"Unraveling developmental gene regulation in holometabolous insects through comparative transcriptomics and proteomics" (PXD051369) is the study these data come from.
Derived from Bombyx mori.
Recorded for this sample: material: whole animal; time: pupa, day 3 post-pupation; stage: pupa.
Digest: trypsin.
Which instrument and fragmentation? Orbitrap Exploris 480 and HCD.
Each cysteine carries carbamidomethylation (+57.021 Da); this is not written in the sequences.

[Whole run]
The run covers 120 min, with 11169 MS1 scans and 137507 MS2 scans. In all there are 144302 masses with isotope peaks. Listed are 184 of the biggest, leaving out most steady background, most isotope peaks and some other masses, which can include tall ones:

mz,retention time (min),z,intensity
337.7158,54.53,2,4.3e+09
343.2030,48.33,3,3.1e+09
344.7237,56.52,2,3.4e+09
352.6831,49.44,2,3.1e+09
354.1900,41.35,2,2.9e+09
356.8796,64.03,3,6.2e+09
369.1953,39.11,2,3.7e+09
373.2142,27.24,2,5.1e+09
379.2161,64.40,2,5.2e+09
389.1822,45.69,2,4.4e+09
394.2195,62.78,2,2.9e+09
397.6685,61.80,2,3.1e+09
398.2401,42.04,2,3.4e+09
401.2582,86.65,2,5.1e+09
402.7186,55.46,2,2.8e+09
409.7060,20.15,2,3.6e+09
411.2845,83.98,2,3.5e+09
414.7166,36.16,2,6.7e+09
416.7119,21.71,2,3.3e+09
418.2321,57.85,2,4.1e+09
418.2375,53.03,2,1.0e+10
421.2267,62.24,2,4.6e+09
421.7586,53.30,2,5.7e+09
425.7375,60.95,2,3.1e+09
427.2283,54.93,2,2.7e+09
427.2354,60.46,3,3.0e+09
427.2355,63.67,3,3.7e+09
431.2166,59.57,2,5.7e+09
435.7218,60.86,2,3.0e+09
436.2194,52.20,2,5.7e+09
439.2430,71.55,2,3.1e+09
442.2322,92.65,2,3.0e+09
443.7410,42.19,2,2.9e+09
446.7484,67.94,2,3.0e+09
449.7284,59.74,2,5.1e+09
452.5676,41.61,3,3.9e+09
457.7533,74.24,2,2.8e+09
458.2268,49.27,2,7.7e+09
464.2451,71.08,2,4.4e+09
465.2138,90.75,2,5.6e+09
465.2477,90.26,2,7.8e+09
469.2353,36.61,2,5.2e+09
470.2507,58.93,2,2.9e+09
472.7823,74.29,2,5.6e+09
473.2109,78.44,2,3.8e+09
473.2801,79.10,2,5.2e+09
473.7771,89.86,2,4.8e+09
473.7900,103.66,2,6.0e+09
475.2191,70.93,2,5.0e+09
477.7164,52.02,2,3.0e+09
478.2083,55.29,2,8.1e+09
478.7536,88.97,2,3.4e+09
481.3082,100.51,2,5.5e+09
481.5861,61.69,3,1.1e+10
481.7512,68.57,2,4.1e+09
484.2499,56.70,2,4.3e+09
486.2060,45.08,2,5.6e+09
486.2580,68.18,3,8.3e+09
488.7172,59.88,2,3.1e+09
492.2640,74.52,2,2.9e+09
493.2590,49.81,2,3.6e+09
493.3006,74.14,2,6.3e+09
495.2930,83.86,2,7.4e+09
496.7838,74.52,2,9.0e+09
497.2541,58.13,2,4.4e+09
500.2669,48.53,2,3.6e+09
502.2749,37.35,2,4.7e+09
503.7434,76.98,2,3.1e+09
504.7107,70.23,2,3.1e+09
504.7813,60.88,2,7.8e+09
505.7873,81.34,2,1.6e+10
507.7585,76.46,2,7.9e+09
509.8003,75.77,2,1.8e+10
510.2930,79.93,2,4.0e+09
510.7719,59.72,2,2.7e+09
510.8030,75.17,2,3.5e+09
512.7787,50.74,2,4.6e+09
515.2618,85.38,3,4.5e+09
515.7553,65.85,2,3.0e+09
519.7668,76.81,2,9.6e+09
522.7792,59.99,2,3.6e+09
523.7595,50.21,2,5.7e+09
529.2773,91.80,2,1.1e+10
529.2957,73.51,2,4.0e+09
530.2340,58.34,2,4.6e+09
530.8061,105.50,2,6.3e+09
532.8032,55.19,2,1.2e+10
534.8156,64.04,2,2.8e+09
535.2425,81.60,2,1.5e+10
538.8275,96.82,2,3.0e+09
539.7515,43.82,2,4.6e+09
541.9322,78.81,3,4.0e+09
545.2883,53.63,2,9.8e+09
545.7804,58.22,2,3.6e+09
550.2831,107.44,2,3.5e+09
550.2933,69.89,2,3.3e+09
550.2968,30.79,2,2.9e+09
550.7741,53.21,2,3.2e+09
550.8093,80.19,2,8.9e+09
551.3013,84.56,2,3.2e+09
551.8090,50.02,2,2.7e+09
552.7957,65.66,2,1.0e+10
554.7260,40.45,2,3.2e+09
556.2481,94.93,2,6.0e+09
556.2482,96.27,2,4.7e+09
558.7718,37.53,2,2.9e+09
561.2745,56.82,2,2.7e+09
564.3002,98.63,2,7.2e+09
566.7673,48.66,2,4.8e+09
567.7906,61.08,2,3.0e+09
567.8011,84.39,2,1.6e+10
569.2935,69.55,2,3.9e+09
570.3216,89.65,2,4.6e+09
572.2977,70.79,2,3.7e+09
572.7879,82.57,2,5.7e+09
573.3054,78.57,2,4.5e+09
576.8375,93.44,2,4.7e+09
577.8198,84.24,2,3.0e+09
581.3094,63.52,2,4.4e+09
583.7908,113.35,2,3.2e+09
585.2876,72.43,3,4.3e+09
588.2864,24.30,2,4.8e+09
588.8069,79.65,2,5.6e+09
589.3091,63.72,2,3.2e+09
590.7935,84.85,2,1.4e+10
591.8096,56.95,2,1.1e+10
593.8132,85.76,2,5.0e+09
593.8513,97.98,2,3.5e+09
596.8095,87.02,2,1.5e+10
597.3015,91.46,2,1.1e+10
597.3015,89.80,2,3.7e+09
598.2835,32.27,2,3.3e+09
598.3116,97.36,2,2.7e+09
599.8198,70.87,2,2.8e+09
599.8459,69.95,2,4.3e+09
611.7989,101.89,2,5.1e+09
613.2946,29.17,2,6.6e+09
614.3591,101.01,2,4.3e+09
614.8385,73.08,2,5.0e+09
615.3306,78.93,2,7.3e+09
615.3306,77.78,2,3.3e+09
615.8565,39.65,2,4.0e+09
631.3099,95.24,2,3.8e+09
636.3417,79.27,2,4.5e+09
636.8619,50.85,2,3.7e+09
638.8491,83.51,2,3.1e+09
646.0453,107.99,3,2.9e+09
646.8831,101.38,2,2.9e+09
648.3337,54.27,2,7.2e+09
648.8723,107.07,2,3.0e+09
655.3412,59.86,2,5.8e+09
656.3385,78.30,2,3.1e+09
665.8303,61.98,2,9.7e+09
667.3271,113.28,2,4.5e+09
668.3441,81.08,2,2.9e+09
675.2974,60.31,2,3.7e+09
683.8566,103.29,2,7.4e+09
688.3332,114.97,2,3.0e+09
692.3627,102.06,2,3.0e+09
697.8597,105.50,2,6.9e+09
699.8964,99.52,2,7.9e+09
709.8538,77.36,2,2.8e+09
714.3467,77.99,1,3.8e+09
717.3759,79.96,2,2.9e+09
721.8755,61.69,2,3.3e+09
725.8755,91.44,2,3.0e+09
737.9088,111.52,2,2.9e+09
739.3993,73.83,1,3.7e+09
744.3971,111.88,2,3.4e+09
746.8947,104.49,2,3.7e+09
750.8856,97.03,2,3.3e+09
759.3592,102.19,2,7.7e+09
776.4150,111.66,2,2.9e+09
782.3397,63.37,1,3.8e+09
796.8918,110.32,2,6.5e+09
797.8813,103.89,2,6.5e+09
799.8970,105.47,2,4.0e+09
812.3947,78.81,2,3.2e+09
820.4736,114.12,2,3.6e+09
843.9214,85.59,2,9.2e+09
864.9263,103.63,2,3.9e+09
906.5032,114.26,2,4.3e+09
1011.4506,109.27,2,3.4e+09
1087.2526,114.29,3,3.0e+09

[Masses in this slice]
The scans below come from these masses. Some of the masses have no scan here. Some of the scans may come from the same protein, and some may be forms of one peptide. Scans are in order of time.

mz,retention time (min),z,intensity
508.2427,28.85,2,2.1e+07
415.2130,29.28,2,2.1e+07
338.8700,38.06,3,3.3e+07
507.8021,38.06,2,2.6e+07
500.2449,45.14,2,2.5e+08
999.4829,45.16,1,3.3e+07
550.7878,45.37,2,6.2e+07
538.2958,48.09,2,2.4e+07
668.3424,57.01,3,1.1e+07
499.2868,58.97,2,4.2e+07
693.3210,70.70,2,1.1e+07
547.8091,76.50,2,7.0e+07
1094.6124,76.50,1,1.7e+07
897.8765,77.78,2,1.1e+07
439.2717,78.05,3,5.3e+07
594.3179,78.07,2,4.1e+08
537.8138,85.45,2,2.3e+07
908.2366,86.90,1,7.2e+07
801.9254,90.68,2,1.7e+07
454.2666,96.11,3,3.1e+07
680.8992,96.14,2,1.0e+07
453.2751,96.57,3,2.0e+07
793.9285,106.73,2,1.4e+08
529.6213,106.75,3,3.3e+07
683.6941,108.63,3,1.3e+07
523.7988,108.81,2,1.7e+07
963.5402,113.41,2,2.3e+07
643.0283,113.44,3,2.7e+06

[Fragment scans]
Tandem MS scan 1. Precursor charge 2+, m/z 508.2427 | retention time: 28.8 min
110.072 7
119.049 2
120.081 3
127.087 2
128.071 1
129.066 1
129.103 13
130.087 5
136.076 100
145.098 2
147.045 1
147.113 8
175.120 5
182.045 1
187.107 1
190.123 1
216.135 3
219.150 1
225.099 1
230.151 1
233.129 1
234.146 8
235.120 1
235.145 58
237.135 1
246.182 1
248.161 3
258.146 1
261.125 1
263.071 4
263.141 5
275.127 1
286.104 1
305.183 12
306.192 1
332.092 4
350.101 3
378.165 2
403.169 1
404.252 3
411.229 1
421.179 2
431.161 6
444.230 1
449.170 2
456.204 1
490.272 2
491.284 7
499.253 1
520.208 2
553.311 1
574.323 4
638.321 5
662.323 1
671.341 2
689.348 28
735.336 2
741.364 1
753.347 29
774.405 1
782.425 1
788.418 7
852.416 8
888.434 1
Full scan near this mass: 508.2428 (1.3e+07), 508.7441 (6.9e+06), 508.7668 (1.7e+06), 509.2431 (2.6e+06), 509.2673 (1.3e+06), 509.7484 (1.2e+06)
Rank 1: YVDM(+15.99)SVASK
Posterior probability: 99%
Peak annotations:
y1-H2O	129.103
y1-NH3	130.087
imm Y	136.076
y1	147.113
int SV	187.107
y2-H2O	216.135
y2	234.146
a2	235.145
int SVA	258.146
int DM(+15.99)	263.071
b2	263.141
y3	305.183
int DM(+15.99)S-H2O	332.092
int DM(+15.99)S	350.101
b3	378.165
y4	404.252
int VDM(+15.99)S	449.170
y5	491.284
y6-CH4SO	574.323
y6	638.321
y7-CH4SO	689.348
y7-H2O	735.336
y7	753.347
y8-CH4SO	788.418
y8	852.416

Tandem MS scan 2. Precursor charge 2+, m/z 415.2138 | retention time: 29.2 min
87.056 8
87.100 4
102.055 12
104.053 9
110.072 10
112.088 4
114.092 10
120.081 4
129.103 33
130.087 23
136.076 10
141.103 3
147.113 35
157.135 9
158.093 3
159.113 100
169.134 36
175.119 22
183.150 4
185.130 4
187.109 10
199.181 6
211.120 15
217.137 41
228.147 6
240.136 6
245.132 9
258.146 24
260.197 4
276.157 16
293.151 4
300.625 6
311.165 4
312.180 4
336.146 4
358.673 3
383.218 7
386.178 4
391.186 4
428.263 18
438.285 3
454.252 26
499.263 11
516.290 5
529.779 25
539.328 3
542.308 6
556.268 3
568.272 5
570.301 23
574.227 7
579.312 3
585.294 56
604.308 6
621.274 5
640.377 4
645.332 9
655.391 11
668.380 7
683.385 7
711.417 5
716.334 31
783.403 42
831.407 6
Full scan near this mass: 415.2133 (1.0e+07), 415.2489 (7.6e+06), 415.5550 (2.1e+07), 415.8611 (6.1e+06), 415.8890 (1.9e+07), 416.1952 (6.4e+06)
Rank 1: IMMAAHR
Posterior probability: 99%
Peak annotations:
imm M	104.053
imm H	110.072
imm R-NH3	112.088
y1-NH3	158.093
y1	175.119
a2	217.137
b2	245.132
y5++	293.151
y2	312.180
y6++	358.673
y3	383.218
y4	454.252
y5-NH3	568.272
y5	585.294
y6	716.334
Probable co-eluting peptide: SVARPITEDEK (3+), giving y1 147.113, b2 187.109, b3 258.146, y2 276.157, y3 391.186, y5 621.274, y7 831.407

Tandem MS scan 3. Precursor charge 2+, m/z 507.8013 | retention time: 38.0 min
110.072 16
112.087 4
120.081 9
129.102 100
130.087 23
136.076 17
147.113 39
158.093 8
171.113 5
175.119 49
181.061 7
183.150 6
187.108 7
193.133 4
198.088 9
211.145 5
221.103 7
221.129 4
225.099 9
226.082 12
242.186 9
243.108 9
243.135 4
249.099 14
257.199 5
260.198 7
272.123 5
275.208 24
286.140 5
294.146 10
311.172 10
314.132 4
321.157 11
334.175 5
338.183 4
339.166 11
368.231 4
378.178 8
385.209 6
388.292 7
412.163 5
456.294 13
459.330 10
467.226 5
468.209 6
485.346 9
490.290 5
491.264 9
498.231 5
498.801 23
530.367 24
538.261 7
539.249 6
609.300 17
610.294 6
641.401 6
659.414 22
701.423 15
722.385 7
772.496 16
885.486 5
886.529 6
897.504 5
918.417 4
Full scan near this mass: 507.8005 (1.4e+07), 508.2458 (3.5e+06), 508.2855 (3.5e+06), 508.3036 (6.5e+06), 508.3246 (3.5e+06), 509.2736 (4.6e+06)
Rank 1: QNLEAALKK
Posterior probability: 99%
Peak annotations:
y1-H2O	129.102
y1-NH3	130.087
y1	147.113
b2-H2O	225.099
b2-NH3	226.082
int LK	242.186
b2	243.108
int LE	243.135
y2-H2O	257.199
int EAA	272.123
y2	275.208
b3-H2O	338.183
b3-NH3	339.166
int LEAA	385.209
y3	388.292
y4	459.330
b4-H2O	467.226
b4-NH3	468.209
parent-H2O++	498.801
y5	530.367
b5-H2O	538.261
b5-NH3	539.249
b6-H2O	609.300
y6-H2O	641.401
y6	659.414
b7-H2O	722.385
y7	772.496
y8	886.529

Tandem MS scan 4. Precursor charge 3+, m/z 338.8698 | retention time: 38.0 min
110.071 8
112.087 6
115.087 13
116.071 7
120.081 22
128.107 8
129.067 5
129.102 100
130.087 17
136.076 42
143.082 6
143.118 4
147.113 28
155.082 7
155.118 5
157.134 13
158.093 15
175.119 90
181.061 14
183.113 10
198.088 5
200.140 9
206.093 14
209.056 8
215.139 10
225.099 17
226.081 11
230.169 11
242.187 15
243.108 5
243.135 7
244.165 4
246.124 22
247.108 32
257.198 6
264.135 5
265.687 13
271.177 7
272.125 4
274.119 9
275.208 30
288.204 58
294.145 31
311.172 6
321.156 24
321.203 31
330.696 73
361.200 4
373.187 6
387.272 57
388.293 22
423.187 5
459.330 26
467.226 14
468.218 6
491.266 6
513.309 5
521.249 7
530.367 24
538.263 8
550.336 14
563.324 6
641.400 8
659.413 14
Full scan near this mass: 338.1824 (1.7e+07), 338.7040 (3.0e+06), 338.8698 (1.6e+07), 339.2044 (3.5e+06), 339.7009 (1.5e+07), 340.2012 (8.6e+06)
The same neutral mass as scan 3, in a different charge state and at about the same time. The peaks in common include that scan's b2, y1, y2, y3, y4, y5 and y6.
Rank 1: QNLEAALKK
Posterior probability: 99%
Peak annotations:
y1-H2O	129.102
y1-NH3	130.087
y1	147.113
b2-H2O	225.099
b2-NH3	226.081
y4++	230.169
b2	243.108
y2-H2O	257.198
y5++	265.687
int EAA	272.125
y2	275.208
y6-H2O++	321.203
y3	388.293
y4	459.330
b4-H2O	467.226
y5	530.367
b5-H2O	538.263
y6-H2O	641.400
y6	659.413

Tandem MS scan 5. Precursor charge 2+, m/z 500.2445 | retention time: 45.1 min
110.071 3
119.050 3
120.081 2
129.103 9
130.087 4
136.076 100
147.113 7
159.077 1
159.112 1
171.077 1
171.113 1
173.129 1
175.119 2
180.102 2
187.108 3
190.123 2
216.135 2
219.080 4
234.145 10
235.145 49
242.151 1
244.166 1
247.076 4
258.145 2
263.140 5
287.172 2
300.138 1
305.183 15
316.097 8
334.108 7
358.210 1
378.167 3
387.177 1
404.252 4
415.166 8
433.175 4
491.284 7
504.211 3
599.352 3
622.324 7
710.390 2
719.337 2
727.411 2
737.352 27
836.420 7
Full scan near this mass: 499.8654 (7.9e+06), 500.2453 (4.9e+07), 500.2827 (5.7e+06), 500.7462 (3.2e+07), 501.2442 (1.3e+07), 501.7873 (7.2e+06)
Compared with scan 1, this peptide measures about 16.00 Da lighter. Shared peaks include scan 1's b2, b3, y1, y2, y3, y4 and y5. Shifted by that mass: that scan's y6 to 622.324, y7 to 737.352, y8 to 836.420.
Rank 1: YVDMSVASK
Posterior probability: 99%
Peak annotations:
y1-H2O	129.103
y1-NH3	130.087
imm Y	136.076
y1	147.113
int AS	159.077
int SV-CO	159.112
int VA	171.113
int SV	187.108
y2-H2O	216.135
int MS	219.080
y2	234.145
a2	235.145
int DM	247.076
int SVA	258.145
b2	263.140
y3-H2O	287.172
y3	305.183
int DMS-H2O	316.097
int DMS	334.108
b3	378.167
y4	404.252
int VDMS	433.175
y5	491.284
y6	622.324
y7-H2O	719.337
y7	737.352
y8	836.420

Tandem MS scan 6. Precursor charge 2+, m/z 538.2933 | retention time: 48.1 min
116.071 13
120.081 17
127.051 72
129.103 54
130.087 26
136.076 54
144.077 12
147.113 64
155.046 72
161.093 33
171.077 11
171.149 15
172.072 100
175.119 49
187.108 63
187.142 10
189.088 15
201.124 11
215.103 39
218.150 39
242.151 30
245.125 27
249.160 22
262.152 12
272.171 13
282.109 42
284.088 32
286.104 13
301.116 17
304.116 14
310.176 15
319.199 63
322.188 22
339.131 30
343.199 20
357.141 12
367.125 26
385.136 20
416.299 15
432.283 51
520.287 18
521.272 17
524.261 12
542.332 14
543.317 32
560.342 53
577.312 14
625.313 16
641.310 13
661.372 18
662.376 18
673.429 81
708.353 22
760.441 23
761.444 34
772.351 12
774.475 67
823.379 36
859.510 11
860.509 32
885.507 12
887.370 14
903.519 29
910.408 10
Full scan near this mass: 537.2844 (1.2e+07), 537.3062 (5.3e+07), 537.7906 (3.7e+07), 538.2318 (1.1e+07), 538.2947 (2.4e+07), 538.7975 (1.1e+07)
Rank 1: GNETLQLTAK picked at isotope +1
Posterior probability: 99%
Peak annotations:
y1-H2O	129.103
y1-NH3	130.087
a2	144.077
y1	147.113
b2-NH3	155.046
b2	172.072
y2-NH3	201.124
y2	218.150
int LQ	242.151
b3-NH3	284.088
b3	301.116
y3	319.199
int TLQ	343.199
b4-NH3	385.136
y4	432.283
y5-H2O	542.332
y5-NH3	543.317
y5	560.342
y6	673.429
y7	774.475
y8-H2O	885.507
y8	903.519

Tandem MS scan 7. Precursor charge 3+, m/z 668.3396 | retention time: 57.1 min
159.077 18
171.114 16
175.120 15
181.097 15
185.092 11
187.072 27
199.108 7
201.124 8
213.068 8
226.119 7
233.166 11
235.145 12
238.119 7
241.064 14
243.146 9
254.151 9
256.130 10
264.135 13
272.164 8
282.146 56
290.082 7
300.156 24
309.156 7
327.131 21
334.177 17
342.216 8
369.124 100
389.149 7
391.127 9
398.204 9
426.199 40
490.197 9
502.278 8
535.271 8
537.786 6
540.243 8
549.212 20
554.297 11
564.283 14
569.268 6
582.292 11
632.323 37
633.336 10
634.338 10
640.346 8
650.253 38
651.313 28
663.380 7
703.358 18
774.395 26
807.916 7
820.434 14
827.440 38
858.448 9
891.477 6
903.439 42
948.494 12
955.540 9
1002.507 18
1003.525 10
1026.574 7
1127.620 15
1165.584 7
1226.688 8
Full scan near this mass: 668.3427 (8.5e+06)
Rank 1: GEVTCEVVTAKPLDQAQR picked at isotope +2
Posterior probability: 90%
Peak annotations:
a2	159.077
y1	175.120
b2	187.072
y5++	309.156
y4	502.278
y12++	663.380
y14++	807.916
y7	827.440
y15++	858.448
y8	955.540
y9	1026.574
y10	1127.620
y11	1226.688

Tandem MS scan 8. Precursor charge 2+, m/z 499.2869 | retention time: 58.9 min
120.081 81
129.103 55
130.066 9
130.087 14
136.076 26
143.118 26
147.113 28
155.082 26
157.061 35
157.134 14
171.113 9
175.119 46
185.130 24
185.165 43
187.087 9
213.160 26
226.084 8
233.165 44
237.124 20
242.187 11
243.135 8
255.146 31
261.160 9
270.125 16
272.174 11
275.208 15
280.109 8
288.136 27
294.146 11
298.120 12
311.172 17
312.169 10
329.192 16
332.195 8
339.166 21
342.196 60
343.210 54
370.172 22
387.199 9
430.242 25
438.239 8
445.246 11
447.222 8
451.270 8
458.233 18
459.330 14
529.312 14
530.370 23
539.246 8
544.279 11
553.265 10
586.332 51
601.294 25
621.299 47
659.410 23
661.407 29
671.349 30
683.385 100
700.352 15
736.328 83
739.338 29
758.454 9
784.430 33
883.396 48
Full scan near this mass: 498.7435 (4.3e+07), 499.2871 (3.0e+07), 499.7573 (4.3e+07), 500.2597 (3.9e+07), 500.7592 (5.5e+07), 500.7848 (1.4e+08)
Compared with scan 4, the neutral mass is about 17.03 Da lighter. Shared peaks include that scan's y1, y2, y4, y5 and y6. Shifted by that mass: scan 4's b2 to 226.084.
Rank 1: (-17.03)-QNLEAALKK
Posterior probability: 90%
Peak annotations:
y1-H2O	129.103
y1-NH3	130.087
y1	147.113
b2	226.084
y2	275.208
a3	311.172
b3	339.166
y4	459.330
y5	530.370
b5	539.246
y6	659.410
Probable co-eluting peptide: EWPGVTPGR (2+), giving y1 175.119, y3 329.192, y4 430.242, y5 529.312, y6 586.332, y7 683.385

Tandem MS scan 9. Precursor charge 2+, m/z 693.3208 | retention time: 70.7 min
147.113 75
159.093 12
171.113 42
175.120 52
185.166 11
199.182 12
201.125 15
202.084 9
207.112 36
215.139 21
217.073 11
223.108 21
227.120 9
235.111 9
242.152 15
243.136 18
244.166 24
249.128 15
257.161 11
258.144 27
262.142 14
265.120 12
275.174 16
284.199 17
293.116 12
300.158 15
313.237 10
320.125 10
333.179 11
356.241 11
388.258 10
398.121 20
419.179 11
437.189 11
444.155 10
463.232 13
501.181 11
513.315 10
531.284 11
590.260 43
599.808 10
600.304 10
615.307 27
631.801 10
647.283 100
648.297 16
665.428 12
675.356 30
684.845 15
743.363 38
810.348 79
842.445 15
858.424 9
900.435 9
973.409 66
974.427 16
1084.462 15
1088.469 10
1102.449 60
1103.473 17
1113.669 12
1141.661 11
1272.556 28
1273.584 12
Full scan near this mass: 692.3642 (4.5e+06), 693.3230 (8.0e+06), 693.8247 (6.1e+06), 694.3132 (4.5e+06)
Rank 1: LGIEYYGPCADK
Posterior probability: 90%
Peak annotations:
y1	147.113
b2	171.113
int IE-CO	215.139
int IE	243.136
y2	262.142
int EY-CO	265.120
b3	284.199
int EY	293.116
int GIE	300.158
y3	333.179
int PCAD	444.155
y5	590.260
y6	647.283
y7	810.348
y8	973.409
y9	1102.449
y11	1272.556

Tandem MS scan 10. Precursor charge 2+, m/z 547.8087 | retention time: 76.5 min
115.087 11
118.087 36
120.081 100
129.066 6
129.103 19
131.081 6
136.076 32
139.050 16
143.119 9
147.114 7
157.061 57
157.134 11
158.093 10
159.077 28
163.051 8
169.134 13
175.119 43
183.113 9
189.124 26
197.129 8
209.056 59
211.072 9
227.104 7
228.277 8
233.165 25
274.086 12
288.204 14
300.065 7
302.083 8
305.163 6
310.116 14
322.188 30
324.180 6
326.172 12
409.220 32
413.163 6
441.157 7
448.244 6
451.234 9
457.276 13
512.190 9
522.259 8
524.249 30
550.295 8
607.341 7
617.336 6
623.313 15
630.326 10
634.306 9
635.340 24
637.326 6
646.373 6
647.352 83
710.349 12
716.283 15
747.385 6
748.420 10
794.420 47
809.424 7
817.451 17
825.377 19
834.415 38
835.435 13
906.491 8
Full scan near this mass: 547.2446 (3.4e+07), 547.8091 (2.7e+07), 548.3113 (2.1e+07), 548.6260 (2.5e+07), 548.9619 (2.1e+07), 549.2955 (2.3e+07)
Rank 1: KYTELISAAV
Posterior probability: 99%
Peak annotations:
y1	118.087
imm Y	136.076
y2	189.124
b7-H2O++	409.220
b4	522.259
a5	607.341
b5-H2O	617.336
b5	635.340
b6	748.420
b7-H2O	817.451
b8	906.491

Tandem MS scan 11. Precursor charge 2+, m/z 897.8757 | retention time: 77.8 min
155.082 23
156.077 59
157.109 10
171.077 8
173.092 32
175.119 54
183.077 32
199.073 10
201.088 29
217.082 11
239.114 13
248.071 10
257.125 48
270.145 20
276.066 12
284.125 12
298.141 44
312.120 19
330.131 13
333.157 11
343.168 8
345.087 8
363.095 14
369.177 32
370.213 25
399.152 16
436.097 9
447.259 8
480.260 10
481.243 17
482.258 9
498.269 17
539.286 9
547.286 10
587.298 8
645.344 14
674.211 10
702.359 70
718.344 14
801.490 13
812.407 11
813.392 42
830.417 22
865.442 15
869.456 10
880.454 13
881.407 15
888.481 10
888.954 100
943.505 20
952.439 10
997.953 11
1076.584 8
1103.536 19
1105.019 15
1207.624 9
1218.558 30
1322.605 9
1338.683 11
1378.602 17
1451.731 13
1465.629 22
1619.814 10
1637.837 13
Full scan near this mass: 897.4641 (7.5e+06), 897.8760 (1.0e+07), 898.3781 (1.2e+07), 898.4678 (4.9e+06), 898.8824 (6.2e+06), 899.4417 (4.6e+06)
Rank 1: not identified

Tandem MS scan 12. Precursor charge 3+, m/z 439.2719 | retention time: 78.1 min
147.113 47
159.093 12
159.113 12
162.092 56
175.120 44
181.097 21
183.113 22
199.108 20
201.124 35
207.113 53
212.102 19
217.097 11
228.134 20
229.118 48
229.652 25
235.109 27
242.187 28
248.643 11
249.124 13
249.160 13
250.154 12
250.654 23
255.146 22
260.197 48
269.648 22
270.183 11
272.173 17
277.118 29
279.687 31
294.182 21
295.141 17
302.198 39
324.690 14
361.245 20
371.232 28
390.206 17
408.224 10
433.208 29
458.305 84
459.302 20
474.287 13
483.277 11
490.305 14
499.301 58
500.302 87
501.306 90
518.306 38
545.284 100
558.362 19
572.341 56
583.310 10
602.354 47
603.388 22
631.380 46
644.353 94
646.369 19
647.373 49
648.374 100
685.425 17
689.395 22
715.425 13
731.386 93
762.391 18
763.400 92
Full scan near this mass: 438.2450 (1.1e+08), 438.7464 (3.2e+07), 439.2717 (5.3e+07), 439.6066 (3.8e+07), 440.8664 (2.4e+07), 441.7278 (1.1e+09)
Rank 1: LKEFIINPTLK
Posterior probability: 50%
Lower-ranked matches: LKEFIINPTIK (prob. 50%)
Leucine and isoleucine cannot be told apart here.
Peak annotations (top candidate):
y1	147.113
y4++	229.652
b2	242.187
y2	260.197
y3	361.245
b3	371.232
int EFI	390.206
y5	572.341
a5	603.388
b5	631.380
y6	685.425

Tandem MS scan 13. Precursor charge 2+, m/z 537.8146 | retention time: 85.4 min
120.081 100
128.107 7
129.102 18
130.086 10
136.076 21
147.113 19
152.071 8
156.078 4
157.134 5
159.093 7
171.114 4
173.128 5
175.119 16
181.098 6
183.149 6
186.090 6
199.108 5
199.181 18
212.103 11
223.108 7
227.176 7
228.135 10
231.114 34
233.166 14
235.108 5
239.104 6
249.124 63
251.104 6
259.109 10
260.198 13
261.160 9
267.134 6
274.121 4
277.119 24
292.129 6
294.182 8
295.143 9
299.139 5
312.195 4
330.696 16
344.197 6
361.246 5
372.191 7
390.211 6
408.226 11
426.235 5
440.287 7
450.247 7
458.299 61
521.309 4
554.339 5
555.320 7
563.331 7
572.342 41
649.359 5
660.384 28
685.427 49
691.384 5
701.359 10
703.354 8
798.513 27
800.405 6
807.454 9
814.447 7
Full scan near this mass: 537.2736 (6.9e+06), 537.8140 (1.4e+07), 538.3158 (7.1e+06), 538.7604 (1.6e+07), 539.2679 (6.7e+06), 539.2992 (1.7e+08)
Rank 1: EFIINPTLK
Posterior probability: 50%
Lower-ranked matches: EFIINPTIK (prob. 50%)
Leucine and isoleucine cannot be told apart here.
Peak annotations (top candidate):
imm F	120.081
y1-H2O	129.102
y1-NH3	130.086
y1	147.113
int PT-CO	171.114
int PT-H2O	181.098
int PT	199.108
int II-CO	199.181
int NP	212.103
int II	227.176
int IN	228.135
int FI-CO	233.166
a2	249.124
b2-H2O	259.109
y2	260.198
int FI	261.160
b2	277.119
int PTL-H2O	294.182
int PTL	312.195
y3	361.246
b3-H2O	372.191
int INPT	426.235
y4-H2O	440.287
y4	458.299
y5-NH3	555.320
y5	572.342
y6	685.427
y7	798.513

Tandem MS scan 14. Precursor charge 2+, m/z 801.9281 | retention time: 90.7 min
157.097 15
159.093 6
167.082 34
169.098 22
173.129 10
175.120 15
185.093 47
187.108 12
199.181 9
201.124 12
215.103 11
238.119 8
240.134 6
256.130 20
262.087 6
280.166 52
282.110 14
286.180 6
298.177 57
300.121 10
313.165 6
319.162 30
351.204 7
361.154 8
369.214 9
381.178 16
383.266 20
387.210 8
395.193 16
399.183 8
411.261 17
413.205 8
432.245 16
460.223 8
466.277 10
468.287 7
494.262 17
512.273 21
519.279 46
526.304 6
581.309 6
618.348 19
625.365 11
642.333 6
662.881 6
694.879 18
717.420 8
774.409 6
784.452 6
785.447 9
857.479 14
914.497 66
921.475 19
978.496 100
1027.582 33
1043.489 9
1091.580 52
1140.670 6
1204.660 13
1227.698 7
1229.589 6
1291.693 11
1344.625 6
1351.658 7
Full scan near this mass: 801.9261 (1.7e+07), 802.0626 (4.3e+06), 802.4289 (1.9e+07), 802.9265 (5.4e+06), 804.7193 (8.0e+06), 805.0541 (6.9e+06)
Rank 1: VDPSLIGGM(+15.99)VVSIGDK
Posterior probability: 99%
Peak annotations:
a2	187.108
b2	215.103
int GGM(+15.99)	262.087
int PSL-H2O	280.166
int DPS-H2O	282.110
int VVS	286.180
int PSL	298.177
int DPS	300.121
y3	319.162
int GGM(+15.99)V	361.154
b4-H2O	381.178
int PSLI	411.261
int DPSL	413.205
y4	432.245
int PSLIG	468.287
b5-H2O	494.262
b5	512.273
y5	519.279
y6	618.348
y14-CH4SO++	662.881
y14++	694.879
y7	717.420
y9-CH4SO	857.479
y10-CH4SO	914.497
y9	921.475
y10	978.496
y11-CH4SO	1027.582
y11	1091.580
y12-CH4SO	1140.670
y12	1204.660
y13-CH4SO	1227.698
y13	1291.693

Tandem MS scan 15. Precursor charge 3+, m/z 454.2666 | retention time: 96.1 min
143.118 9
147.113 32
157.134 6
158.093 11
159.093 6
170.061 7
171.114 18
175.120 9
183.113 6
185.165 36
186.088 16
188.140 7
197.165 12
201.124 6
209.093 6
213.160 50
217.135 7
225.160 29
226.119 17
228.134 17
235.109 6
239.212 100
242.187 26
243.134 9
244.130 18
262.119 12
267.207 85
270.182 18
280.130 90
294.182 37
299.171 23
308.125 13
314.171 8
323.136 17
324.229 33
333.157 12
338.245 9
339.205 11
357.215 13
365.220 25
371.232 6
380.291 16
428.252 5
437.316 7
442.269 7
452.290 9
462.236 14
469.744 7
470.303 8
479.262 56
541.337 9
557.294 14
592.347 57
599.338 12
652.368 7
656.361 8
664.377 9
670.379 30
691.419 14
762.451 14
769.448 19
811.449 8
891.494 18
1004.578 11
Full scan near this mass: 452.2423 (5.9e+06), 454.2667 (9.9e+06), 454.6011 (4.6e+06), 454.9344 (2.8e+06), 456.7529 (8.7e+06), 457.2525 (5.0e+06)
Rank 1: LDKLEAVINAFK
Posterior probability: 98%
Peak annotations:
y1	147.113
y3++	183.113
a2	201.124
y2	294.182
int INA	299.171
int LEA	314.171
int NAF	333.157
b3-H2O	339.205
b3	357.215
y3	365.220
int KLE	371.232
int KLEA	442.269
b4-H2O	452.290
y4-NH3	462.236
b4	470.303
y4	479.262
y5	592.347
b5	599.338
b6-H2O	652.368
b6	670.379
y6	691.419
y7	762.451
b7	769.448
y8	891.494
y9	1004.578

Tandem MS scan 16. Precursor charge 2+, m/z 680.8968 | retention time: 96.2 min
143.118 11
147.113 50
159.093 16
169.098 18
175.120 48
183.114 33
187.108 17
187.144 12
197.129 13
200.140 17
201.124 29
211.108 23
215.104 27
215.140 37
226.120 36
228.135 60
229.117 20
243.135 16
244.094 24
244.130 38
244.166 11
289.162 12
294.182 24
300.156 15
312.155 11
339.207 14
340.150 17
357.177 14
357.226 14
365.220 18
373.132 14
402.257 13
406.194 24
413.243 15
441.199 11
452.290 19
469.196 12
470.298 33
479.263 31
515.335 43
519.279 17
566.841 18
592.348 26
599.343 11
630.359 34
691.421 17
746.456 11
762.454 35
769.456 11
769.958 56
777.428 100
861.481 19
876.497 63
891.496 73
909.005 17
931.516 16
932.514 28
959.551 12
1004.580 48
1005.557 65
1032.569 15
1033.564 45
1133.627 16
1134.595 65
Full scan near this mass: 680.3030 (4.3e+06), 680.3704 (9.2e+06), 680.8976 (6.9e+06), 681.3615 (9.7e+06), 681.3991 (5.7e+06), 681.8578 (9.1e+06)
Same neutral mass as scan 15, in a different charge state and at about the same time. The peaks in common include that scan's y2, y3, y4, y5, y6, y7, y8 and y9.
Rank 1: LDKLEAVINAFK
Posterior probability: 99%
Peak annotations:
y1	147.113
a2	201.124
b2-H2O	211.108
b2	229.117
y2	294.182
int EAV	300.156
b3-H2O	339.207
y3	365.220
int LEAV	413.243
b4-H2O	452.290
b4	470.298
y4	479.263
y10++	566.841
y5	592.348
b5	599.343
y6	691.421
y7	762.454
b7	769.456
y8	891.496
y9	1004.580

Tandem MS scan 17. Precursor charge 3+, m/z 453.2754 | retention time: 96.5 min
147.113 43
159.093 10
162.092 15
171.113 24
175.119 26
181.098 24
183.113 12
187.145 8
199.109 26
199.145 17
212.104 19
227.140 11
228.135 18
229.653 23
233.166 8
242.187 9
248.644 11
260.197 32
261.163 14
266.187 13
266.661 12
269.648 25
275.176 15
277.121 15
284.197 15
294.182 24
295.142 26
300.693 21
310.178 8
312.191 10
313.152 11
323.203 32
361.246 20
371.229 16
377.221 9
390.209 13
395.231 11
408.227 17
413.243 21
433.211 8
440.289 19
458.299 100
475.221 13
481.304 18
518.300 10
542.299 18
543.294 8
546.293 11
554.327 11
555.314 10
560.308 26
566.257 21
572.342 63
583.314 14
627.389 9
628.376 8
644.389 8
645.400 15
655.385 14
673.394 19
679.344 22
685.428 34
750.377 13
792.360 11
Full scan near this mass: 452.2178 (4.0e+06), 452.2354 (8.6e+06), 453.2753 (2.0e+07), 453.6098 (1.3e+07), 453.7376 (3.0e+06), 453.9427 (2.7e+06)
Rank 1: (+42.01)-LKEFIINPTLK
Posterior probability: 45%
Lower-ranked matches: (+42.01)-LKEFIINPTIK (prob. 45%)
Leucine and isoleucine cannot be told apart here.
Peak annotations (top candidate):
y1	147.113
int PT-CO	171.113
int PT-H2O	181.098
int PT	199.109
int NP	212.104
int IN	228.135
y4++	229.653
int FI-CO	233.166
y2-H2O	242.187
y2	260.197
int FI	261.163
b2-H2O	266.187
int EF	277.121
b2	284.197
int PTL-H2O	294.182
int NPT-H2O	295.142
int PTL	312.191
int NPT	313.152
y3	361.246
b3-H2O	395.231
b3	413.243
y4-H2O	440.289
y4	458.299
int KEFI	518.300
b4-H2O	542.299
y5-H2O	554.327
y5-NH3	555.314
b4	560.308
y5	572.342
a5	645.400
b5-H2O	655.385
b5	673.394
y6	685.428

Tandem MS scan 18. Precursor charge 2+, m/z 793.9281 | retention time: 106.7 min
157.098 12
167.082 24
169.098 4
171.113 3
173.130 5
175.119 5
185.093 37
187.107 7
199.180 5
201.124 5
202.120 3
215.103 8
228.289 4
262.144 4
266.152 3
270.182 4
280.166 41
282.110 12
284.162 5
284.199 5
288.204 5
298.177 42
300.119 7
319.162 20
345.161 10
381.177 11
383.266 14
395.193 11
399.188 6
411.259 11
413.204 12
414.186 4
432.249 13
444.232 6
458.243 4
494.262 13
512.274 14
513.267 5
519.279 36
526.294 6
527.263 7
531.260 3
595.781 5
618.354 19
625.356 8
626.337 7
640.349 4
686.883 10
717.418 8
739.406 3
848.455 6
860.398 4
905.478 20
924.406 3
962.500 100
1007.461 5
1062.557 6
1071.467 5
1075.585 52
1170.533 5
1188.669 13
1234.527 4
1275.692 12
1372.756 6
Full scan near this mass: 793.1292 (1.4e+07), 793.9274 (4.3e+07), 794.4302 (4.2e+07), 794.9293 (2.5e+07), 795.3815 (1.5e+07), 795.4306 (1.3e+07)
Relative to scan 14, the neutral mass is about 16.00 Da lighter. Recurring here: scan 14's b2, b5, y3, y4, y5, y6 and y7. Moved by the same mass: scan 14's y9 to 905.478, y10 to 962.500, y11 to 1075.585, y12 to 1188.669, y13 to 1275.692.
Rank 1: VDPSLIGGMVVSIGDK
Posterior probability: 99%
Peak annotations:
int PS-CO	157.098
int PS-H2O	167.082
int IG	171.113
int SL-CO	173.130
int PS	185.093
a2	187.107
int SL	201.124
b2	215.103
y2	262.144
int PSL-H2O	280.166
int DPS-H2O	282.110
a3	284.162
int LIG	284.199
int PSL	298.177
int DPS	300.119
y3	319.162
int GGMV	345.161
b4-H2O	381.177
b4	399.188
int PSLI	411.259
int DPSL	413.204
y4	432.249
y9-H2O++	444.232
b5-H2O	494.262
b5	512.274
y5	519.279
y6	618.354
b6	625.356
y14++	686.883
y7	717.418
b8	739.406
y8	848.455
y9	905.478
y10	962.500
y11	1075.585
y12	1188.669
y13	1275.692
y14	1372.756

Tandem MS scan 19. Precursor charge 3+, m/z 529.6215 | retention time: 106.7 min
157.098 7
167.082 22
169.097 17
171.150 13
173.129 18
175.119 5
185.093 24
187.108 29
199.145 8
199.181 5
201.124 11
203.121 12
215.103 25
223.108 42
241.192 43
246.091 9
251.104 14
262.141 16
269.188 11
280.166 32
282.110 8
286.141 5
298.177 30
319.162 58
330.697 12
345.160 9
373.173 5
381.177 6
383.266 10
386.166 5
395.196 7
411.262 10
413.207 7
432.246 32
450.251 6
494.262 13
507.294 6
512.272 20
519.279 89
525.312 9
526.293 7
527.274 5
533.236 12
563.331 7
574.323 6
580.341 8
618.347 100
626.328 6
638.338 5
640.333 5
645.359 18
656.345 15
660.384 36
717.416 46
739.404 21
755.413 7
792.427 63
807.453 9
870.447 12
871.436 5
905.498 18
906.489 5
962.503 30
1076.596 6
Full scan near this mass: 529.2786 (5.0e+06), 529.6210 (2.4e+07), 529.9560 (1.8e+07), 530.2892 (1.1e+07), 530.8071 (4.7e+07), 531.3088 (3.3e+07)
The same neutral mass as scan 18, at another charge and at about the same time. The peaks in common include that scan's b8, y2, y3, y4, y5, y6, y7 and y10.
Rank 1: VDPSLIGGMVVSIGDK
Posterior probability: 99%
Peak annotations:
int PS-CO	157.098
int PS-H2O	167.082
int VV-CO	171.150
int SL-CO	173.129
int PS	185.093
a2	187.108
int VV	199.145
int SL	201.124
b2	215.103
int GGM	246.091
y2	262.141
int PSL-H2O	280.166
int IGD	286.141
int PSL	298.177
y3	319.162
int GGMV	345.160
int SIGD	373.173
b4-H2O	381.177
int PSLI	411.262
int DPSL	413.207
y4	432.246
b5-H2O	494.262
b5	512.272
y5	519.279
y6	618.347
y7	717.416
b8	739.404
b9	870.447
y10	962.503

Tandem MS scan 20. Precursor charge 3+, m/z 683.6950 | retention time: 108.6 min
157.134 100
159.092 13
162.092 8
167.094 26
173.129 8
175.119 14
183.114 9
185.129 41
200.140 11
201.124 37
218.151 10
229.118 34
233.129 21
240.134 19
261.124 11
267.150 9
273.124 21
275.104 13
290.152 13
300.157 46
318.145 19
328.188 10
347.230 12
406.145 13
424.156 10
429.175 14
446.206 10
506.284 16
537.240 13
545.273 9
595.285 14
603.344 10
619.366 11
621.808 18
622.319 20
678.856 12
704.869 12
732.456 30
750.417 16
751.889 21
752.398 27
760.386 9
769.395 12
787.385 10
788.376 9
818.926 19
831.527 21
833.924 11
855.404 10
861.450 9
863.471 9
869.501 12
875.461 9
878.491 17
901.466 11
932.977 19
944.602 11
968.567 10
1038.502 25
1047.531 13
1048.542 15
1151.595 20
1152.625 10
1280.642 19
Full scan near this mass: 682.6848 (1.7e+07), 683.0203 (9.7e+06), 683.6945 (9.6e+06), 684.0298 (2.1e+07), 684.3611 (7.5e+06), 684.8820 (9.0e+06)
Rank 1: ALDIVEKELCQFQQSIK
Posterior probability: 99%
Peak annotations:
a2	157.134
b2	185.129
b3	300.157
int DIV	328.188
y3	347.230
b9++	506.284
y5	603.344
y15+++	622.319
y11++	704.869
y6	750.417
y12-H2O++	760.386
y12++	769.395
y13++	818.926
y7-NH3	861.450
y14++	875.461
y15++	932.977
y8	1038.502
y9	1151.595
y10	1280.642

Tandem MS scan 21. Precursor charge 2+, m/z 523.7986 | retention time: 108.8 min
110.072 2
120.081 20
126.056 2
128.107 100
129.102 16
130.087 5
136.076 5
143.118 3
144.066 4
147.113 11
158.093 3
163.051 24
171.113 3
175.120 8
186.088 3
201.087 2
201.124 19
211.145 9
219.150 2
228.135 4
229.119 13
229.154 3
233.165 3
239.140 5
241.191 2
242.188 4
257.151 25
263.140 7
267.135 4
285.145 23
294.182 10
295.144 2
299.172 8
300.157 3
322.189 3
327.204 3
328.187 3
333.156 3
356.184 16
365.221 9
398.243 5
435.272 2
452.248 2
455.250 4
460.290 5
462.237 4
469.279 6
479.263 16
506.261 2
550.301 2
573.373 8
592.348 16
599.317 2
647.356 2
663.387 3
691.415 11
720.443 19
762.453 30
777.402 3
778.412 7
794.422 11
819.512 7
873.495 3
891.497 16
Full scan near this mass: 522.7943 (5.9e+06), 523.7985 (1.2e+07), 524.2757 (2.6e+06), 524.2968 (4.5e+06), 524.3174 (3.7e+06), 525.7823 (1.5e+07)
Against scan 15, the neutral mass is about 314.20 Da lighter. The peaks in common include that scan's y1, y2, y3, y4, y5, y6, y7 and y8. Moved by the same mass: that scan's b5 to 285.145 (b2 here), b6 to 356.184 (b3 here), b7 to 455.250 (b4 here).
Rank 1: (+42.01)-LEAVINAFK
Posterior probability: 85%
Peak annotations:
imm F	120.081
a1	128.107
y1-H2O	129.102
y1-NH3	130.087
int AV-CO	143.118
y1	147.113
int NA-CO	158.093
int AV	171.113
int NA	186.088
int EA	201.087
int IN	228.135
a2	257.151
b2-H2O	267.135
b2	285.145
y2	294.182
int INA	299.172
int EAV	300.157
int VIN	327.204
a3	328.187
int NAF	333.156
b3	356.184
y3	365.221
int AVIN	398.243
b4	455.250
y4-NH3	462.237
y4	479.263
y5	592.348
y6	691.415
y7	762.453
y8	891.497

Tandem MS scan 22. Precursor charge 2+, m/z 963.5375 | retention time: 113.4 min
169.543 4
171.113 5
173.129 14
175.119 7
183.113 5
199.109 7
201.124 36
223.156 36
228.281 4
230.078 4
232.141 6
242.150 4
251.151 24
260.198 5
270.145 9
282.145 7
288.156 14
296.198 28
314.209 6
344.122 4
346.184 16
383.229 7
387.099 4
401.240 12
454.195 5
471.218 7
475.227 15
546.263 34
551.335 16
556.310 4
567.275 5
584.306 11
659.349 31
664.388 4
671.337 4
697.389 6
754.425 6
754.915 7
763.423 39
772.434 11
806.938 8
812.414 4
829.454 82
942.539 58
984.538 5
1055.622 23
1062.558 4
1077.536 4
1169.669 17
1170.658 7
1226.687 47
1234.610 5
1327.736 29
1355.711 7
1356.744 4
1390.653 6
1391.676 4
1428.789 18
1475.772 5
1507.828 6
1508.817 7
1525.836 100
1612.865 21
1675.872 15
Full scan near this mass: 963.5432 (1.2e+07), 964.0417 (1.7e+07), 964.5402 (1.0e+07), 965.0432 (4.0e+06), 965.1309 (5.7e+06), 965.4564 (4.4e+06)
Rank 1: ISLSPTTGNLLGLLAENGR
Posterior probability: 99%
Peak annotations:
int LG	171.113
a2	173.129
y1	175.119
b2-H2O	183.113
int PT	199.109
b2	201.124
y2	232.141
int SLS-H2O	270.145
int SLS	288.156
b3-H2O	296.198
b3	314.209
y3	346.184
b4-H2O	383.229
b4	401.240
int PTTGN	471.218
y4	475.227
y5	546.263
int PTTGNL	584.306
y6	659.349
y7-H2O	754.425
y15-NH3++	754.915
y15++	763.423
y7	772.434
y16++	806.938
y8	829.454
y9	942.539
b10	984.538
y10	1055.622
y11	1169.669
y12	1226.687
y13	1327.736
y14	1428.789
y15-H2O	1507.828
y15-NH3	1508.817
y15	1525.836
y16	1612.865

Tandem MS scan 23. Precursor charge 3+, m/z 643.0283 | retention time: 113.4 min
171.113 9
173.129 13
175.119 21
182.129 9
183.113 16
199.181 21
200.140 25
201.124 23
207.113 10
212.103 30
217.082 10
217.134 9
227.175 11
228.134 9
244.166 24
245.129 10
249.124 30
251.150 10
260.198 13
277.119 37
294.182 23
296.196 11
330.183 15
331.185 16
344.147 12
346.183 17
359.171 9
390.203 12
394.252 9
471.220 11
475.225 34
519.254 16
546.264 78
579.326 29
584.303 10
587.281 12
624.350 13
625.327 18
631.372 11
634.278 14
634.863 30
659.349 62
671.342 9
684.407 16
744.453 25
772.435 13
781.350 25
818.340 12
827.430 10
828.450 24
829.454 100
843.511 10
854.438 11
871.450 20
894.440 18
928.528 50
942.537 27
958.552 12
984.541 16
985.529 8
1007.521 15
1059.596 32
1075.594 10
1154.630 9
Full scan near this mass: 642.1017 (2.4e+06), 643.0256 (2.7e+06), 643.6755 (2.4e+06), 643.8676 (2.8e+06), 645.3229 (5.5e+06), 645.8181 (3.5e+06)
Rank 1: ISLSPTTGNLLGLLAENGR picked at isotope +1
Posterior probability: 99%
Peak annotations:
a2	173.129
y1	175.119
b2-H2O	183.113
b2	201.124
b3-H2O	296.196
y6++	330.183
y3	346.183
int PTTGN	471.220
y4	475.225
y5	546.264
int PTTGNL	584.303
y6	659.349
y7	772.435
y8	829.454
b9-NH3	854.438
b9	871.450
y9	942.537
b10	984.541
b12	1154.630

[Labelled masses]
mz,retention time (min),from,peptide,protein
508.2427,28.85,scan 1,YVDM(+15.99)SVASK,Oligomycin sensitivity conferral protein (Q1HPX3)
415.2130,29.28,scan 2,IMMAAHR,Oligomycin sensitivity conferral protein (Q1HPX3)
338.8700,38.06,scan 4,QNLEAALKK,Oligomycin sensitivity conferral protein (Q1HPX3)
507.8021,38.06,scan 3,QNLEAALKK,Oligomycin sensitivity conferral protein (Q1HPX3)
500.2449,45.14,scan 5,YVDMSVASK,Oligomycin sensitivity conferral protein (Q1HPX3)
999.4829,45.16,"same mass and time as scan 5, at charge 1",YVDMSVASK,Oligomycin sensitivity conferral protein (Q1HPX3)
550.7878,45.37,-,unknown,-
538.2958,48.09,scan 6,GNETLQLTAK picked at isotope +1,Oligomycin sensitivity conferral protein (Q1HPX3)
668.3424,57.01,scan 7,GEVTCEVVTAKPLDQAQR picked at isotope +2,Oligomycin sensitivity conferral protein (Q1HPX3)
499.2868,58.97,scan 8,(-17.03)-QNLEAALKK,Oligomycin sensitivity conferral protein (Q1HPX3)
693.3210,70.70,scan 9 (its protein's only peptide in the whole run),LGIEYYGPCADK,Kazal-like domain-containing protein (A0A8R1WI64) (rests on one peptide)
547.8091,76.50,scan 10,KYTELISAAV,Oligomycin sensitivity conferral protein (Q1HPX3)
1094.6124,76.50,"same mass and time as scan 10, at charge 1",KYTELISAAV,Oligomycin sensitivity conferral protein (Q1HPX3)
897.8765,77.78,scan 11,unknown,-
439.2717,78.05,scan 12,LKEFIINPTLK (I or L uncertain),Oligomycin sensitivity conferral protein (Q1HPX3)
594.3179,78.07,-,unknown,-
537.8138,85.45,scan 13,EFIINPTLK (I or L uncertain),Oligomycin sensitivity conferral protein (Q1HPX3)
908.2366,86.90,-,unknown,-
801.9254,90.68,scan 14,VDPSLIGGM(+15.99)VVSIGDK,Oligomycin sensitivity conferral protein (Q1HPX3)
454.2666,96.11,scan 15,LDKLEAVINAFK,Oligomycin sensitivity conferral protein (Q1HPX3)
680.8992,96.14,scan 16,LDKLEAVINAFK,Oligomycin sensitivity conferral protein (Q1HPX3)
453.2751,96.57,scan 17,(+42.01)-LKEFIINPTLK (I or L uncertain),Oligomycin sensitivity conferral protein (Q1HPX3)
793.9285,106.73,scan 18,VDPSLIGGMVVSIGDK,Oligomycin sensitivity conferral protein (Q1HPX3)
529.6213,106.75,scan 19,VDPSLIGGMVVSIGDK,Oligomycin sensitivity conferral protein (Q1HPX3)
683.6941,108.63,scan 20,ALDIVEKELCQFQQSIK,a variant or close relative of Oligomycin sensitivity conferral protein (Q1HPX3)
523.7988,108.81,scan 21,(+42.01)-LEAVINAFK,Oligomycin sensitivity conferral protein (Q1HPX3)
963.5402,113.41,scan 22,ISLSPTTGNLLGLLAENGR,Oligomycin sensitivity conferral protein (Q1HPX3)
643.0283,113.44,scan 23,ISLSPTTGNLLGLLAENGR picked at isotope +1,Oligomycin sensitivity conferral protein (Q1HPX3)

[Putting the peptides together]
- Scans 1, 2, 3, 4, 5, 6, 7, 8, 10, 12, 13, 14, 15, 16, 17, 18, 19, 20, 21, 22 and 23: 13 peptides of Oligomycin sensitivity conferral protein (733114, Q1HPX3) or of its close relatives.